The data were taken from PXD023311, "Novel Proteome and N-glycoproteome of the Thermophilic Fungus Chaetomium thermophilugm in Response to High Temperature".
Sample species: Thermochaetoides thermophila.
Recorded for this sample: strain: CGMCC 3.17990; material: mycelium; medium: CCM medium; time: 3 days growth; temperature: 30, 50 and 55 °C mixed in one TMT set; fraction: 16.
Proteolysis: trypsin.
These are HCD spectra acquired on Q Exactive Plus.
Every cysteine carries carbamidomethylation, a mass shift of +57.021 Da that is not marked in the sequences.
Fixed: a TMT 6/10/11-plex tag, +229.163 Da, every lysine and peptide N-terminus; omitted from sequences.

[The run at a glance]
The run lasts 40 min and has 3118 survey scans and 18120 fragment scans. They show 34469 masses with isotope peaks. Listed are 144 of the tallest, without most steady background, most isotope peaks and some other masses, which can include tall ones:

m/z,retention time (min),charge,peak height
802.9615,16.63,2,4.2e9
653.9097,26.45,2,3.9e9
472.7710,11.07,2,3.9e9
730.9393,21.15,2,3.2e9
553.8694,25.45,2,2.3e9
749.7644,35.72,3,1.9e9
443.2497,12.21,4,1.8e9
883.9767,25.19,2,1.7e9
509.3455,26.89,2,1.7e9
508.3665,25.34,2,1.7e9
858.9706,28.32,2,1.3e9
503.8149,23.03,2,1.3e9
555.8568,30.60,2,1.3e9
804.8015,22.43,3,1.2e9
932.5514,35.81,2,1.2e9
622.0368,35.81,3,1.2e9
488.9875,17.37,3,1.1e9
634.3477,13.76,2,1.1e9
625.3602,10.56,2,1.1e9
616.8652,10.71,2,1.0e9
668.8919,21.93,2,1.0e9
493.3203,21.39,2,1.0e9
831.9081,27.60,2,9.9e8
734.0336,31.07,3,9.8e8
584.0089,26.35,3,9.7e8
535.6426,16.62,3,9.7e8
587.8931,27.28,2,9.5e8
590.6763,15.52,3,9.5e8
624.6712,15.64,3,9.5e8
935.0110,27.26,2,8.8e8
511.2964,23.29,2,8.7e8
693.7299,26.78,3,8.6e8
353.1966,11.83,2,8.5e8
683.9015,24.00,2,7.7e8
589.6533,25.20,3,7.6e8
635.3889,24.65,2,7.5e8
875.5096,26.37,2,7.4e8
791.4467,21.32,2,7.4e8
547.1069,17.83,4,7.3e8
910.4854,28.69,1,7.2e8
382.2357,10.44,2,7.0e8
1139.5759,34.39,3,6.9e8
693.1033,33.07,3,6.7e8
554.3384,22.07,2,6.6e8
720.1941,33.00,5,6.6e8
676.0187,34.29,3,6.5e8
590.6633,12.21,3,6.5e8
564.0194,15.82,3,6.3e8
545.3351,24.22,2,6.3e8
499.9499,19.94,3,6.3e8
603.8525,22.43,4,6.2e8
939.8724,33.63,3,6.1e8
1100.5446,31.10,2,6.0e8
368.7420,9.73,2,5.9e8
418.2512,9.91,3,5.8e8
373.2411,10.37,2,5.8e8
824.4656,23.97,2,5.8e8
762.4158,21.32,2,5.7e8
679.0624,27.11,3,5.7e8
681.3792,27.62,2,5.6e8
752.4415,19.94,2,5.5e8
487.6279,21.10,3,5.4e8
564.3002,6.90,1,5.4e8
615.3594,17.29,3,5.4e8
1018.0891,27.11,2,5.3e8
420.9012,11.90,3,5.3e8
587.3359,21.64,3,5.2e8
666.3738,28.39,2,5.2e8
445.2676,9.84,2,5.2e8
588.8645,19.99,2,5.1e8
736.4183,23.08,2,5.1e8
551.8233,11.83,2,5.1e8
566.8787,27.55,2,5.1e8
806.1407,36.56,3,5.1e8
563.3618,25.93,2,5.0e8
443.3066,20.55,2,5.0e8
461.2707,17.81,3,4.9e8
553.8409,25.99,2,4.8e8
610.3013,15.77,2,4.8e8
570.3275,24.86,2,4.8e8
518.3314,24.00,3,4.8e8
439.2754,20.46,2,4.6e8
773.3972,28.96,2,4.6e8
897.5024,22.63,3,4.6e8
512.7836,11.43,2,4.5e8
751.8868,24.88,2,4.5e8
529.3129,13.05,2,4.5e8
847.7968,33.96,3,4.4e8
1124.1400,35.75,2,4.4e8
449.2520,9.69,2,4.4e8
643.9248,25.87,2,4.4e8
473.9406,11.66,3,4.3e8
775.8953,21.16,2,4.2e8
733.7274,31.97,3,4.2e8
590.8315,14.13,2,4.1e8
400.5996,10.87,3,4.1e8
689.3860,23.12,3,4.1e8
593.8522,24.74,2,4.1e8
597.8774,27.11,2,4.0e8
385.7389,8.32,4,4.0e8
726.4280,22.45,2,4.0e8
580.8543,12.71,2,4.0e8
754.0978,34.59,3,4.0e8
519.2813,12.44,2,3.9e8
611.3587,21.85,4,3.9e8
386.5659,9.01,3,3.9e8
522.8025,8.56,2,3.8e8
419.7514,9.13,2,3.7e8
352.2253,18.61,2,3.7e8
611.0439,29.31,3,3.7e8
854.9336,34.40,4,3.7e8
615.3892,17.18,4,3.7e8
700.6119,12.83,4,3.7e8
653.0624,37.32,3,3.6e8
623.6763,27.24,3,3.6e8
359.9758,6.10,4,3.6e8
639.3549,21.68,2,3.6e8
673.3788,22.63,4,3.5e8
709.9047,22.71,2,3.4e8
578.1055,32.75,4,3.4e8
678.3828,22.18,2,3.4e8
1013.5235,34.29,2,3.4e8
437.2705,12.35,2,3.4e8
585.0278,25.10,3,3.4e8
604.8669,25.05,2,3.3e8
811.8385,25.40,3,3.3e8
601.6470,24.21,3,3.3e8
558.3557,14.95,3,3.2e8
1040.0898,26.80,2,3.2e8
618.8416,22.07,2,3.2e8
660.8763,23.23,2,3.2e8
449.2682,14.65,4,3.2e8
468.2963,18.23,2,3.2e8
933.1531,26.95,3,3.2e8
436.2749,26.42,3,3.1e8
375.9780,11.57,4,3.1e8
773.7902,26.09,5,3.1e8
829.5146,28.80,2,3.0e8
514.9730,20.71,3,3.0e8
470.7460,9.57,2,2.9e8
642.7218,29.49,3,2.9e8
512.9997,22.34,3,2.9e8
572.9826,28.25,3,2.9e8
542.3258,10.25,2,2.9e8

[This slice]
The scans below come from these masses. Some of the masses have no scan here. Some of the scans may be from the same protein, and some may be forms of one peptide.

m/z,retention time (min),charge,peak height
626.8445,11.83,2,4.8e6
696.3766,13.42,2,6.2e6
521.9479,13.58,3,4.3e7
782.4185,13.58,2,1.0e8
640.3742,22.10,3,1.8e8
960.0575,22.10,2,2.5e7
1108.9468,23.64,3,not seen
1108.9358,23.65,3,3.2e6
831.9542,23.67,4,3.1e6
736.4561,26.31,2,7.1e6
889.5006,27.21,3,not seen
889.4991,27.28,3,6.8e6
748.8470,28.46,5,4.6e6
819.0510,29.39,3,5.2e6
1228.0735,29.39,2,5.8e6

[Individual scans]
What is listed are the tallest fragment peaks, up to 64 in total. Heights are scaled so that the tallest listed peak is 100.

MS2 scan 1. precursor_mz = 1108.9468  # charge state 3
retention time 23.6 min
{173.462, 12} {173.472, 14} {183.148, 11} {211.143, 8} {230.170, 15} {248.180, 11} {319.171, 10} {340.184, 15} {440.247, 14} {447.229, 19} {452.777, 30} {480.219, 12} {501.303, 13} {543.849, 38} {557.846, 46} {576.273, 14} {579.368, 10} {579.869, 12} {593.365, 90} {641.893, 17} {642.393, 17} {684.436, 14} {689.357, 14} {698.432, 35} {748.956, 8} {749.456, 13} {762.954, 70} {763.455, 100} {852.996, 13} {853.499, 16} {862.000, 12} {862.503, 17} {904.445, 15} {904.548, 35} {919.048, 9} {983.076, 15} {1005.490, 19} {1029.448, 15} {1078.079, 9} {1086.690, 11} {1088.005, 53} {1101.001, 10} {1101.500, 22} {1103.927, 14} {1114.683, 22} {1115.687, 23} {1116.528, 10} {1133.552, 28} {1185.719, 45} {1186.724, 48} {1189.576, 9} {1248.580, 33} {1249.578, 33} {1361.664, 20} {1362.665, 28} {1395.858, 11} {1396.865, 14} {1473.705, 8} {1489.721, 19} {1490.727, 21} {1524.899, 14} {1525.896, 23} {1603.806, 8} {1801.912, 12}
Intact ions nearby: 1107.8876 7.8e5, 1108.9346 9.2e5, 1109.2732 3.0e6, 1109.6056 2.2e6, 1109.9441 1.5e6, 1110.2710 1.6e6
Shortlist:
1) STKEPIAPIEPTIQLDQTSQLEQSGR | 90%
Protein: Uncharacterized protein (CTHT_0012200, G0S135, Chaetomium thermophilum)
Fragment annotation: int(PI-CO) = 183.148; int(PI) = 211.143; cleaved tag = 230.170; y3 = 319.171; int(EPI) = 340.184; int(PTIQ) = 440.247; y4 = 447.229; b4 2+ = 452.777; b5 2+ = 501.303; b6 2+ = 557.846; y5 = 576.273; b7 2+ = 593.365; b8 2+ = 641.893; b8 2+ iso1 = 642.393; y6 = 689.357; b9 2+ = 698.432; b10 2+ = 762.954; b10 2+ iso1 = 763.455; b12-H2O 2+ = 852.996; b12-H2O 2+ iso1 = 853.499; b12 2+ = 862.000; b12 2+ iso1 = 862.503; y8 = 904.445; b4 = 904.548; y9 = 1005.490; a6 = 1086.690; b6 = 1114.683; b6 iso1 = 1115.687; y10-NH3 = 1116.528; y10 = 1133.552; b7 = 1185.719; b7 iso1 = 1186.724; y11 = 1248.580; y11 iso1 = 1249.578; y12 = 1361.664; y12 iso1 = 1362.665; b9 = 1395.858; b9 iso1 = 1396.865; y13 = 1489.721; y13 iso1 = 1490.727; b10 = 1524.899; b10 iso1 = 1525.896

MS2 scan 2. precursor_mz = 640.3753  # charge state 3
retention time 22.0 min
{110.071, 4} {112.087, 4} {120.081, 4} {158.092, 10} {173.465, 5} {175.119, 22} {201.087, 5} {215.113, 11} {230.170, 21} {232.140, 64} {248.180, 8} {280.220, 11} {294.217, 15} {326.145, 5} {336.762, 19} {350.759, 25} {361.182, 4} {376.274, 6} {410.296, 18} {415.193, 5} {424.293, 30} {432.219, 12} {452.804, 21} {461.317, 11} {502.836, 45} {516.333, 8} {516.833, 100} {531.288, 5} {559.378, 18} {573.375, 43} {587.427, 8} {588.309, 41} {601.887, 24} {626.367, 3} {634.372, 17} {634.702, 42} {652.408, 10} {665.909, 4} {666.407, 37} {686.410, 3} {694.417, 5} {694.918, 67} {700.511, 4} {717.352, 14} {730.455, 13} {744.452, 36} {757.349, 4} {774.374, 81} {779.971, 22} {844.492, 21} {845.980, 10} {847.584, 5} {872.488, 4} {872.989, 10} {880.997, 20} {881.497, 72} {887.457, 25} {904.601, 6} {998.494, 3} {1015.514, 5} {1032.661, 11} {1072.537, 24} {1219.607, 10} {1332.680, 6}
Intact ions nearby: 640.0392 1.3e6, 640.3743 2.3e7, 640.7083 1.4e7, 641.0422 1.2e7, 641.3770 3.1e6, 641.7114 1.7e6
Shortlist:
1) KLFGQIGEGVAEGR | 99%
Protein: L-glutamate gamma-semialdehyde dehydrogenase (CTHT_0060010, G0SEX2, Chaetomium thermophilum)
Fragment annotation: Imm-R-NH3 = 112.087; Imm-F = 120.081; y1-NH3 = 158.092; y1 = 175.119; int(AE) = 201.087; y2-NH3 = 215.113; cleaved tag = 230.170; y2 = 232.140; b1 2+ = 294.217; b2 2+ = 350.759; y3 = 361.182; y4-NH3 = 415.193; b3 2+ = 424.293; y4 = 432.219; b4 2+ = 452.804; b5 2+ = 516.833; y5 = 531.288; b6 2+ = 573.375; b1 = 587.427; y6 = 588.309; b7 2+ = 601.887; precursor-H2O 3+ = 634.372; precursor-NH3 3+ = 634.702; b8 2+ = 666.407; b9-NH3 2+ = 686.410; b9 2+ = 694.918; b2 = 700.511; y7 = 717.352; b10 2+ = 744.452; y8-NH3 = 757.349; y8 = 774.374; b11 2+ = 779.971; b12 2+ = 844.492; b3 = 847.584; y9 = 887.457; b4 = 904.601; y10-NH3 = 998.494; y10 = 1015.514; b5 = 1032.661; y11 = 1072.537; y12 = 1219.607; y13 = 1332.680

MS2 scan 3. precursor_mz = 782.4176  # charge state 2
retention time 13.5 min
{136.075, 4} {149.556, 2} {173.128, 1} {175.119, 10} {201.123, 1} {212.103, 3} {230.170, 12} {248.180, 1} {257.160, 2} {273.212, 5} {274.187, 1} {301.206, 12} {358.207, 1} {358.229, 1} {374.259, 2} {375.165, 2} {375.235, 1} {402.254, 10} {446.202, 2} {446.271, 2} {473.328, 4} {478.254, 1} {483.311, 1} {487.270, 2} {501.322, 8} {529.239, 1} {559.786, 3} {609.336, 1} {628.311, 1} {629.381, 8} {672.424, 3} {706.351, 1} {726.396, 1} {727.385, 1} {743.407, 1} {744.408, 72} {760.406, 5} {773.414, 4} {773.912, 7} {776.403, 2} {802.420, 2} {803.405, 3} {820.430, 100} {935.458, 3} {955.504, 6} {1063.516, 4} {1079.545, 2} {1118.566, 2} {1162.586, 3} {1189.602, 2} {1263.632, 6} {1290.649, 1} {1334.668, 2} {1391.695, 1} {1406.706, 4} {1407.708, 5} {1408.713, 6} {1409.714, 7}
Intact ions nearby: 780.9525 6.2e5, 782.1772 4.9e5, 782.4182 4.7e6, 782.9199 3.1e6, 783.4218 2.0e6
Shortlist:
1) ATVQDPNYATVR | 99%
Protein: NADH dehydrogenase [ubiquinone] flavoprotein 1, mitochondrial (CTHT_0040970, G0SA46, Chaetomium thermophilum)
Fragment annotation: Imm-Y = 136.075; int(TV-CO) = 173.128; y1 = 175.119; int(TV) = 201.123; int(PN) = 212.103; cleaved tag = 230.170; y2-NH3 = 257.160; a1 = 273.212; y2 = 274.187; b1 = 301.206; y3-NH3 = 358.207; a2 = 374.259; int(PNY) = 375.165; y3 = 375.235; b2 = 402.254; int(PNYA) = 446.202; y4 = 446.271; a3 = 473.328; b3-H2O = 483.311; b3 = 501.322; y5 = 609.336; b4 = 629.381; y6-NH3 = 706.351; b5-H2O = 726.396; b5-NH3 = 727.385; b5 = 744.408; precursor-H2O 2+ = 773.414; precursor-NH3 2+ = 773.912; y7-H2O = 802.420; y7-NH3 = 803.405; y7 = 820.430; y8 = 935.458; b7 = 955.504; y9 = 1063.516; b8 = 1118.566; y10 = 1162.586; b9 = 1189.602; y11 = 1263.632; b10 = 1290.649

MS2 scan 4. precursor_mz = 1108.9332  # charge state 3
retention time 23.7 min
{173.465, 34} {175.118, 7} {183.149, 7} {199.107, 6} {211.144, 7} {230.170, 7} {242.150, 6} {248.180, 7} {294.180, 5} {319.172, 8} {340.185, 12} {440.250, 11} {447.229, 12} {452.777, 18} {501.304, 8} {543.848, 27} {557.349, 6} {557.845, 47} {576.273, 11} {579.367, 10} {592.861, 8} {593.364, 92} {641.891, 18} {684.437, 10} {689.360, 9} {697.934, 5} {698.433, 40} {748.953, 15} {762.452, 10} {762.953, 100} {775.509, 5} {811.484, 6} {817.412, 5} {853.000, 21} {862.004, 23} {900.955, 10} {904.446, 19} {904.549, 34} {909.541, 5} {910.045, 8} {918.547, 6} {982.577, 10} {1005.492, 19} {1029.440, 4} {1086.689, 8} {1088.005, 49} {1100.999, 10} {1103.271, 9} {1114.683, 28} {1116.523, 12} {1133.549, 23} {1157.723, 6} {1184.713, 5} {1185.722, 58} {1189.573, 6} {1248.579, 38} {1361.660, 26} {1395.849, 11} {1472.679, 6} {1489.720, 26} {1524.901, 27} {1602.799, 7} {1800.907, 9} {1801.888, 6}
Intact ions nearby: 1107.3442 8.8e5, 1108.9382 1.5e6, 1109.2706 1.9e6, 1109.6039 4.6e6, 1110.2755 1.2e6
Same precursor as scan 1 and at about the same time. The peaks in common include scan 1's y5, y6, y8, y9, y10, y11, y12 and y13.
Shortlist:
1) STKEPIAPIEPTIQLDQTSQLEQSGR | 99%
Protein: Uncharacterized protein (CTHT_0012200, G0S135, Chaetomium thermophilum)
Fragment annotation: y1 = 175.118; int(PI-CO) = 183.149; int(PT) = 199.107; int(PI) = 211.144; cleaved tag = 230.170; int(IQ) = 242.150; y3 = 319.172; int(EPI) = 340.185; int(PTIQ) = 440.250; y4 = 447.229; b4 2+ = 452.777; b5 2+ = 501.304; b6 2+ = 557.845; y5 = 576.273; b7 2+ = 593.364; b8 2+ = 641.891; y6 = 689.360; b9 2+ = 698.433; b10 2+ = 762.953; b3 = 775.509; b11 2+ = 811.484; y7 = 817.412; b12-H2O 2+ = 853.000; b12 2+ = 862.004; y16 2+ = 900.955; y8 = 904.446; b4 = 904.549; b13-H2O 2+ = 909.541; b13-H2O 2+ iso1 = 910.045; b13 2+ = 918.547; b14 2+ = 982.577; y9 = 1005.492; a6 = 1086.689; precursor-NH3 3+ = 1103.271; b6 = 1114.683; y10-NH3 = 1116.523; y10 = 1133.549; a7 = 1157.723; b7 = 1185.722; y11 = 1248.579; y12 = 1361.660; b9 = 1395.849; y13 = 1489.720; b10 = 1524.901; y14 = 1602.799; y16 = 1800.907

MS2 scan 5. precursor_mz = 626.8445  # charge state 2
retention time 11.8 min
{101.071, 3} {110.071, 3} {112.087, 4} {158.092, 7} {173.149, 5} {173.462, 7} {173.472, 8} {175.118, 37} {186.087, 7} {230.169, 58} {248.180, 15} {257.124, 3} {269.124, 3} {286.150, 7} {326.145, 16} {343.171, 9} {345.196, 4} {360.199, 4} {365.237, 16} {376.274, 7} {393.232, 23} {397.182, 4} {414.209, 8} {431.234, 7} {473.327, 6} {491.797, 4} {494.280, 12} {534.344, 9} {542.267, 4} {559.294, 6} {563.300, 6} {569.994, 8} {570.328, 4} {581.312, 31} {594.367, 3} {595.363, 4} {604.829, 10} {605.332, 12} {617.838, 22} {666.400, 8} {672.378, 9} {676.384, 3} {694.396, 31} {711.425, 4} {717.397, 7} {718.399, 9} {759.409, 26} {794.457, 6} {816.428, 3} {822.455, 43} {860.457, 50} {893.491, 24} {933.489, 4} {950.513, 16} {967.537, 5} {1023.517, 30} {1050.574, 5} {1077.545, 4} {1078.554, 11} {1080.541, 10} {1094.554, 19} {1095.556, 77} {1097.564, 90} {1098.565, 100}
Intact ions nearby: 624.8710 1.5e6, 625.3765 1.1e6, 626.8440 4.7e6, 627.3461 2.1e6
Shortlist:
1) YTSIQAGQR | 99%
Protein: Uncharacterized protein (CTHT_0012200, G0S135, Chaetomium thermophilum)
Fragment annotation: Imm-Q = 101.071; Imm-R-NH3 = 112.087; y1-NH3 = 158.092; y1 = 175.118; int(GQ) = 186.087; cleaved tag = 230.169; int(QAG) = 257.124; y2-NH3 = 286.150; y3-NH3 = 343.171; y3 = 360.199; a1 = 365.237; b1 = 393.232; y4-NH3 = 414.209; y4 = 431.234; b2 = 494.280; y5-NH3 = 542.267; y5 = 559.294; b3-H2O = 563.300; b3 = 581.312; precursor-H2O 2+ = 617.838; a4 = 666.400; y6 = 672.378; b4-H2O = 676.384; b4 = 694.396; y7 = 759.409; a5 = 794.457; b5 = 822.455; y8 = 860.457; b6 = 893.491; b7-NH3 = 933.489; b7 = 950.513

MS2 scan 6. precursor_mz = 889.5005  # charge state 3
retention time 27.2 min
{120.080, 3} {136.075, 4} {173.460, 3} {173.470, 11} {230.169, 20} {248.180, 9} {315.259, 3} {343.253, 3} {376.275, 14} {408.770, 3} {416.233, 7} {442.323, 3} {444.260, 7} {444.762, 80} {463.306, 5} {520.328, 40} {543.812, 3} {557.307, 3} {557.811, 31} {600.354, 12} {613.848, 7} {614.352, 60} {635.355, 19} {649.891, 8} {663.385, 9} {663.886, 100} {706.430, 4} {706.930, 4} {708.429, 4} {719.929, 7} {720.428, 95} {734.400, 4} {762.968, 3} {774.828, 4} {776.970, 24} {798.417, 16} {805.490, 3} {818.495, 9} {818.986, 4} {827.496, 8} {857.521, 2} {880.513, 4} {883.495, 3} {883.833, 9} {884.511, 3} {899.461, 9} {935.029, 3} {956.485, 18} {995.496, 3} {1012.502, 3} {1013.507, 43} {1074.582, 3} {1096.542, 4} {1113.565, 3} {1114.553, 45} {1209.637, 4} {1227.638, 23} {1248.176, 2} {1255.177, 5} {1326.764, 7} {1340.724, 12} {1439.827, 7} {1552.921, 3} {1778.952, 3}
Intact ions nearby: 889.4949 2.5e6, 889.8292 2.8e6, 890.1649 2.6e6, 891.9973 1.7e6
Shortlist:
1) AN(+0.98)KDPELVLLTGGTYDGSK | 98%
Protein: L-glutamate gamma-semialdehyde dehydrogenase (CTHT_0060010, G0SEX2, Chaetomium thermophilum)
Fragment annotation: Imm-Y = 136.075; cleaved tag = 230.169; y1 = 376.275; b2 = 416.233; b4 2+ = 444.762; y2 = 463.306; y3 = 520.328; b6 2+ = 557.811; b7 2+ = 614.352; y4 = 635.355; b8 2+ = 663.886; b9 2+ = 720.428; b10 2+ = 776.970; y5 = 798.417; b11-H2O 2+ = 818.495; b11-NH3 2+ = 818.986; b11 2+ = 827.496; precursor-H2O 3+ = 883.495; precursor-H2O 3+ iso1 = 883.833; b13 2+ = 884.511; y6 = 899.461; y7 = 956.485; y8-H2O = 995.496; y8 = 1013.507; y9-H2O = 1096.542; y9 = 1114.553; y10-H2O = 1209.637; y10 = 1227.638; b8 = 1326.764; y11 = 1340.724; b10 = 1552.921

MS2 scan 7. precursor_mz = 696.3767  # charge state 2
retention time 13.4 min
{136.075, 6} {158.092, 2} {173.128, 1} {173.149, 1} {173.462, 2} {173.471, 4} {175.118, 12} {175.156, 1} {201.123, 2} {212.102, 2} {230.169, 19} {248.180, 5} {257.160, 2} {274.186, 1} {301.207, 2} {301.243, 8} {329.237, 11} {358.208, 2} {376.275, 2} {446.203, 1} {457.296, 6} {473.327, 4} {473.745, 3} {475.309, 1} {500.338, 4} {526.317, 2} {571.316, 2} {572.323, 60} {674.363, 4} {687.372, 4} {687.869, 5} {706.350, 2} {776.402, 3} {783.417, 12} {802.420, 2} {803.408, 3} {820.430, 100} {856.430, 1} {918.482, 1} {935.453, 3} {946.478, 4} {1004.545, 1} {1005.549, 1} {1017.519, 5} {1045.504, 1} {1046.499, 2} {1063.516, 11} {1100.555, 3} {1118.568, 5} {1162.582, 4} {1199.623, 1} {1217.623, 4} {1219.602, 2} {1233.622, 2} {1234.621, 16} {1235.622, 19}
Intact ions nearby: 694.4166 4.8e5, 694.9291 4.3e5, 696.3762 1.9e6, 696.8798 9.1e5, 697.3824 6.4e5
Compared with scan 3, the neutral mass is about 172.08 Da lighter. Recurring here: scan 3's y1, y2, y7, y8 and y9. Shifted by that mass: that scan's b3 to 329.237 (b1 here), b4 to 457.296 (b2 here), b5 to 572.323 (b3 here), b7 to 783.417 (b5 here), b8 to 946.478 (b6 here).
Shortlist:
1) VQDPNYATVR | 99%
Protein: NADH dehydrogenase [ubiquinone] flavoprotein 1, mitochondrial (CTHT_0040970, G0SA46, Chaetomium thermophilum)
Fragment annotation: Imm-Y = 136.075; y1-NH3 = 158.092; int(TV-CO) = 173.128; y1 = 175.118; int(TV) = 201.123; int(PN) = 212.102; cleaved tag = 230.169; y2-NH3 = 257.160; y2 = 274.186; a1 = 301.243; b1 = 329.237; y3-NH3 = 358.208; int(PNYA) = 446.203; b2 = 457.296; b3 = 572.323; precursor-H2O 2+ = 687.372; precursor-NH3 2+ = 687.869; y6-NH3 = 706.350; b5 = 783.417; y7-H2O = 802.420; y7-NH3 = 803.408; y7 = 820.430; a6 = 918.482; y8 = 935.453; b6 = 946.478; b7 = 1017.519; y9-H2O = 1045.504; y9 = 1063.516; b8-H2O = 1100.555; b8 = 1118.568; b9-H2O = 1199.623; b9 = 1217.623

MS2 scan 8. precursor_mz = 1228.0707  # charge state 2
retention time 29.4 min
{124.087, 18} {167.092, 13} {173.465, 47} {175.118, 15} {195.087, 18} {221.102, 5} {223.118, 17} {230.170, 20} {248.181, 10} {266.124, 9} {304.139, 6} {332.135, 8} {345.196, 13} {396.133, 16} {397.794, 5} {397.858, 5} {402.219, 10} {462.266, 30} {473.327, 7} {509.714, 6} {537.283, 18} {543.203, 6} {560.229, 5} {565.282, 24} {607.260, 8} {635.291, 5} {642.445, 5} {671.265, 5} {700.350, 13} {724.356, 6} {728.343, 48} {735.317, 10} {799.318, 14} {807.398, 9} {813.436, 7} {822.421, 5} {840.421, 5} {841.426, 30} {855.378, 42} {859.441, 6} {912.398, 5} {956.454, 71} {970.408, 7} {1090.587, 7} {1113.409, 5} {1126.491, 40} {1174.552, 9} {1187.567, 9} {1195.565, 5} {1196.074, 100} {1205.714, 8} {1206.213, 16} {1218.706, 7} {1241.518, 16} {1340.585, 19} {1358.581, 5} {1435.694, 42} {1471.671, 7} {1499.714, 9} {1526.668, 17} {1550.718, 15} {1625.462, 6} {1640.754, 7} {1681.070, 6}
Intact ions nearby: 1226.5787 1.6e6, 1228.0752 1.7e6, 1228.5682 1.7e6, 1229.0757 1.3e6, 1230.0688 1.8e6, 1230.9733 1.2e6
Shortlist:
1) DGYYIN(+0.98)GQCGIIM(+15.99)FDVTSR | 99%
Protein: GTP-binding nuclear protein (CTHT_0053970, G0SBL1, Chaetomium thermophilum)
Fragment annotation: y1 = 175.118; cleaved tag = 230.170; b1 = 345.196; b2 = 402.219; y4 = 462.266; a3 = 537.283; b3 = 565.282; a4 = 700.350; y6 = 724.356; b4 = 728.343; y7-CH4SO = 807.398; a5 = 813.436; b5 = 841.426; b6 = 956.454; y10-CH4SO = 1090.587; precursor-CH4SO 2+ = 1196.074; b10-H2O = 1340.585; b10 = 1358.581; y13-CH4SO = 1435.694; b11 = 1471.671; y14-CH4SO = 1550.718

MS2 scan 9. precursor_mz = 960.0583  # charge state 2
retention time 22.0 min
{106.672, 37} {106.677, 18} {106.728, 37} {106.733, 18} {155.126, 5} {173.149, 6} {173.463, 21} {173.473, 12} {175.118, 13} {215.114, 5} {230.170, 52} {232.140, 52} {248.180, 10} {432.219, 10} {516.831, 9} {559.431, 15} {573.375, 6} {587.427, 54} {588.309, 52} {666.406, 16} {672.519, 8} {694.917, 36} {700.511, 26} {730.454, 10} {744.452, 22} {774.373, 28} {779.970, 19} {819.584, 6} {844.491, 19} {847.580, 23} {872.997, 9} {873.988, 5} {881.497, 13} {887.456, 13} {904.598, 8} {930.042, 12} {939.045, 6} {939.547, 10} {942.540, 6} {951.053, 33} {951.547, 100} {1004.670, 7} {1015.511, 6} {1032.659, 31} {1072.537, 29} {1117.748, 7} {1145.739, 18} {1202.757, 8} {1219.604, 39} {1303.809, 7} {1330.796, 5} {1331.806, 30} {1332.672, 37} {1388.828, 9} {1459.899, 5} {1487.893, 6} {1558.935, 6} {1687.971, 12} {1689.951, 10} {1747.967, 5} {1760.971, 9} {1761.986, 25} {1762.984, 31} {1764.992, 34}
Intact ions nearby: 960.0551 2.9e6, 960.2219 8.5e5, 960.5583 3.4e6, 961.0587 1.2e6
Same neutral mass as scan 2, in a different charge state and at about the same time. The peaks in common include that scan's y2, y4, y6, y8, y9, y10, y11 and y12.
Shortlist:
1) KLFGQIGEGVAEGR | 99%
Protein: L-glutamate gamma-semialdehyde dehydrogenase (CTHT_0060010, G0SEX2, Chaetomium thermophilum)
Fragment annotation: y1 = 175.118; y2-NH3 = 215.114; cleaved tag = 230.170; y2 = 232.140; y4 = 432.219; a1 = 559.431; b1 = 587.427; y6 = 588.309; b8 2+ = 666.406; a2 = 672.519; b9 2+ = 694.917; b2 = 700.511; b10 2+ = 744.452; y8 = 774.373; b11 2+ = 779.970; a3 = 819.584; b12 2+ = 844.491; b3 = 847.580; b13 2+ = 872.997; y9 = 887.456; b4 = 904.598; precursor-H2O 2+ = 951.053; precursor-NH3 2+ = 951.547; a5 = 1004.670; y10 = 1015.511; b5 = 1032.659; y11 = 1072.537; a6 = 1117.748; b6 = 1145.739; b7 = 1202.757; y12 = 1219.604; a8 = 1303.809; b8 = 1331.806; b9 = 1388.828; a10 = 1459.899; b10 = 1487.893; b11 = 1558.935; b12 = 1687.971

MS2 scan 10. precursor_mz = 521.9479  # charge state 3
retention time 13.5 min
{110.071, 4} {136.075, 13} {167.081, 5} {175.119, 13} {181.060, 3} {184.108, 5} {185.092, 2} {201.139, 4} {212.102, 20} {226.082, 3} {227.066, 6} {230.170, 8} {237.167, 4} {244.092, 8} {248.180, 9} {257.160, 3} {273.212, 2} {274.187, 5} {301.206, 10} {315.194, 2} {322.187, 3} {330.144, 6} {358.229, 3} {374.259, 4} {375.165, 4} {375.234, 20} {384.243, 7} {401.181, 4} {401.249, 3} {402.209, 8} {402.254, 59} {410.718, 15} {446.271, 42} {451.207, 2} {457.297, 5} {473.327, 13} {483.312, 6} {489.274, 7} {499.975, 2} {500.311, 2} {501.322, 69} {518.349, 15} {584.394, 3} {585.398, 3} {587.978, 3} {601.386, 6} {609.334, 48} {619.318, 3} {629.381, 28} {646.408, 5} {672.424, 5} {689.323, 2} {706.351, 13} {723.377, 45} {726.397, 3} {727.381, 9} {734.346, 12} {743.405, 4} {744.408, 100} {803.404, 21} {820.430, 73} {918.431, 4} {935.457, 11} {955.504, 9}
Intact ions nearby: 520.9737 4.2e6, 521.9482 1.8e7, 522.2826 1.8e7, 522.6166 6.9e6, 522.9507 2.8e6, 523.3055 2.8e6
The same neutral mass as scan 3, in a different charge state and at about the same time. The peaks in common include scan 3's b7, y1, y2, y3, y4, y5, y7 and y8.
Shortlist:
1) ATVQDPNYATVR | 99%
Protein: NADH dehydrogenase [ubiquinone] flavoprotein 1, mitochondrial (CTHT_0040970, G0SA46, Chaetomium thermophilum)
Fragment annotation: Imm-Y = 136.075; y1 = 175.119; int(PN-CO) = 184.108; int(PN) = 212.102; cleaved tag = 230.170; int(QD) = 244.092; y2-NH3 = 257.160; a1 = 273.212; y2 = 274.187; b1 = 301.206; a2 = 374.259; int(PNY) = 375.165; y3 = 375.234; b2-H2O = 384.243; y7-NH3 2+ = 402.209; b2 = 402.254; y7 2+ = 410.718; y4 = 446.271; a3 = 473.327; b3-H2O = 483.312; b3 = 501.322; a4 = 601.386; y5 = 609.334; b4 = 629.381; y6-NH3 = 706.351; y6 = 723.377; b5-H2O = 726.397; b5-NH3 = 727.381; b5 = 744.408; y7-NH3 = 803.404; y7 = 820.430; y8-NH3 = 918.431; y8 = 935.457; b7 = 955.504

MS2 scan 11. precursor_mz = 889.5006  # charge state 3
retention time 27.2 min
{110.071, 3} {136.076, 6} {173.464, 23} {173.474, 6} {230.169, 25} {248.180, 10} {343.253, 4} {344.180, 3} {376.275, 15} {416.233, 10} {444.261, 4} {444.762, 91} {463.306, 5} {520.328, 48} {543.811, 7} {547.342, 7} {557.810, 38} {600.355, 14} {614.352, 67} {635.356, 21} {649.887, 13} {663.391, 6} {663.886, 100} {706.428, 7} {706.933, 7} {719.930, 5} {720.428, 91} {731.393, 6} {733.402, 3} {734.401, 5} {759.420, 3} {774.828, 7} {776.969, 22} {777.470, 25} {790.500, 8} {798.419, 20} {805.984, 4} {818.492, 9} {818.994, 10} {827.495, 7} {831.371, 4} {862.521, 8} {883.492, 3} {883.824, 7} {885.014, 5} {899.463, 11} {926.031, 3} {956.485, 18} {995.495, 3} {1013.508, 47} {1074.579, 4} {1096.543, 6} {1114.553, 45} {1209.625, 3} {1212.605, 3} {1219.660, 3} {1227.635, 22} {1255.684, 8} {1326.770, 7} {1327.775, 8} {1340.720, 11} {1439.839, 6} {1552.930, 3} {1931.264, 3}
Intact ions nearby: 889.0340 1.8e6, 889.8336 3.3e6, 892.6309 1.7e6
Same precursor as scan 6 and at about the same time. Shared peaks include scan 6's y4, y5, y6, y7, y8, y9, y10 and y11.
Shortlist:
1) AN(+0.98)KDPELVLLTGGTYDGSK | 98%
Protein: L-glutamate gamma-semialdehyde dehydrogenase (CTHT_0060010, G0SEX2, Chaetomium thermophilum)
Fragment annotation: Imm-Y = 136.076; cleaved tag = 230.169; y1 = 376.275; b2 = 416.233; b4 2+ = 444.762; y2 = 463.306; y3 = 520.328; b6 2+ = 557.810; b7 2+ = 614.352; y4 = 635.356; b8 2+ = 663.886; b9 2+ = 720.428; b10 2+ = 776.969; b10 2+ iso1 = 777.470; y5 = 798.419; b11-H2O 2+ = 818.492; b11-H2O 2+ iso1 = 818.994; b11 2+ = 827.495; precursor-H2O 3+ = 883.492; precursor-NH3 3+ = 883.824; y6 = 899.463; b14-H2O 2+ = 926.031; y7 = 956.485; y8-H2O = 995.495; y8 = 1013.508; y9-H2O = 1096.543; y9 = 1114.553; y10-H2O = 1209.625; y10 = 1227.635; b8 = 1326.770; b8 iso1 = 1327.775; y11 = 1340.720; b9 = 1439.839; b10 = 1552.930

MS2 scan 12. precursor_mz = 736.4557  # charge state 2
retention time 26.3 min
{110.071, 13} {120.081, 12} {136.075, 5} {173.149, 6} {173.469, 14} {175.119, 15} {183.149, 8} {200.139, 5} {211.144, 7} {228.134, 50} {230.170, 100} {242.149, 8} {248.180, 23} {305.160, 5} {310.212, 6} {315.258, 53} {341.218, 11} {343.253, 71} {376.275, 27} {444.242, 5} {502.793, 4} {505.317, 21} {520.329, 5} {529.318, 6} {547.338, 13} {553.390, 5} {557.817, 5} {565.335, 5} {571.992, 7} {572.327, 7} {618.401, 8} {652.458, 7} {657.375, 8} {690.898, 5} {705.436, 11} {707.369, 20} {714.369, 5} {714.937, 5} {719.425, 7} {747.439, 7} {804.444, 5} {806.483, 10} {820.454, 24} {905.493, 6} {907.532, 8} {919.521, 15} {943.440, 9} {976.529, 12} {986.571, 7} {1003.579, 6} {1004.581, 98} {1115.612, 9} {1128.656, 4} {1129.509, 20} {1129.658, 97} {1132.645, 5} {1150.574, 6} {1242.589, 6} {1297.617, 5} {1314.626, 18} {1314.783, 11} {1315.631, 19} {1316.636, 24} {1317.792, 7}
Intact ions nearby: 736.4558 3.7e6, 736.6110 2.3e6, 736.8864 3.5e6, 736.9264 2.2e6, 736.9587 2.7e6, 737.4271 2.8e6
Shortlist:
1) IPIVLCGNK | 99%
Protein: GTP-binding nuclear protein (CTHT_0053970, G0SBL1, Chaetomium thermophilum)
Fragment annotation: cleaved tag = 230.170; int(PIV) = 310.212; a1 = 315.258; b1 = 343.253; y1 = 376.275; y3 = 547.338; b3 = 553.390; y8 2+ = 565.335; b4 = 652.458; y4 = 707.369; y5 = 820.454; y6 = 919.521; y8 = 1129.658

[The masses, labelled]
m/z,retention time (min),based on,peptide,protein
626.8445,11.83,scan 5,YTSIQAGQR,Uncharacterized protein (G0S135)
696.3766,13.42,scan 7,VQDPNYATVR,"NADH dehydrogenase [ubiquinone] flavoprotein 1, mitochondrial (G0SA46)"
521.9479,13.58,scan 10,ATVQDPNYATVR,"NADH dehydrogenase [ubiquinone] flavoprotein 1, mitochondrial (G0SA46)"
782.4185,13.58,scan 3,ATVQDPNYATVR,"NADH dehydrogenase [ubiquinone] flavoprotein 1, mitochondrial (G0SA46)"
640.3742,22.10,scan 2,KLFGQIGEGVAEGR,L-glutamate gamma-semialdehyde dehydrogenase (G0SEX2)
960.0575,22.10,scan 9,KLFGQIGEGVAEGR,L-glutamate gamma-semialdehyde dehydrogenase (G0SEX2)
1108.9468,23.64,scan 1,STKEPIAPIEPTIQLDQTSQLEQSGR,Uncharacterized protein (G0S135)
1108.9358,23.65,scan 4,STKEPIAPIEPTIQLDQTSQLEQSGR,Uncharacterized protein (G0S135)
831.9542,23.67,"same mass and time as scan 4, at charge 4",STKEPIAPIEPTIQLDQTSQLEQSGR,Uncharacterized protein (G0S135)
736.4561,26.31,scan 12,IPIVLCGNK,GTP-binding nuclear protein (G0SBL1)
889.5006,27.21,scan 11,AN(+0.98)KDPELVLLTGGTYDGSK,L-glutamate gamma-semialdehyde dehydrogenase (G0SEX2)
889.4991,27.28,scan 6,AN(+0.98)KDPELVLLTGGTYDGSK,L-glutamate gamma-semialdehyde dehydrogenase (G0SEX2)
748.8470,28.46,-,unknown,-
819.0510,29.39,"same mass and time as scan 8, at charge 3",DGYYIN(+0.98)GQCGIIM(+15.99)FDVTSR,GTP-binding nuclear protein (G0SBL1)
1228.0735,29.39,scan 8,DGYYIN(+0.98)GQCGIIM(+15.99)FDVTSR,GTP-binding nuclear protein (G0SBL1)

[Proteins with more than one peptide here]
- Scans 1, 4 and 5: 2 peptides of Uncharacterized protein (CTHT_0012200, G0S135, Chaetomium thermophilum). These scans cover residues 97-122 and 819-827 of its 933 residues.
- Scans 2, 6, 9 and 11: 2 peptides of L-glutamate gamma-semialdehyde dehydrogenase (CTHT_0060010, G0SEX2, Chaetomium thermophilum). These scans cover residues 277-290 and 392-410 of its 1051 residues.
- Scans 3, 7 and 10: 2 peptides of NADH dehydrogenase [ubiquinone] flavoprotein 1, mitochondrial (CTHT_0040970, G0SA46, Chaetomium thermophilum). These scans cover residues 42-53 of its 507 residues.
- Scans 8 and 12: 2 peptides of GTP-binding nuclear protein (CTHT_0053970, G0SBL1, Chaetomium thermophilum). These scans cover residues 77-95 and 115-123 of its 216 residues.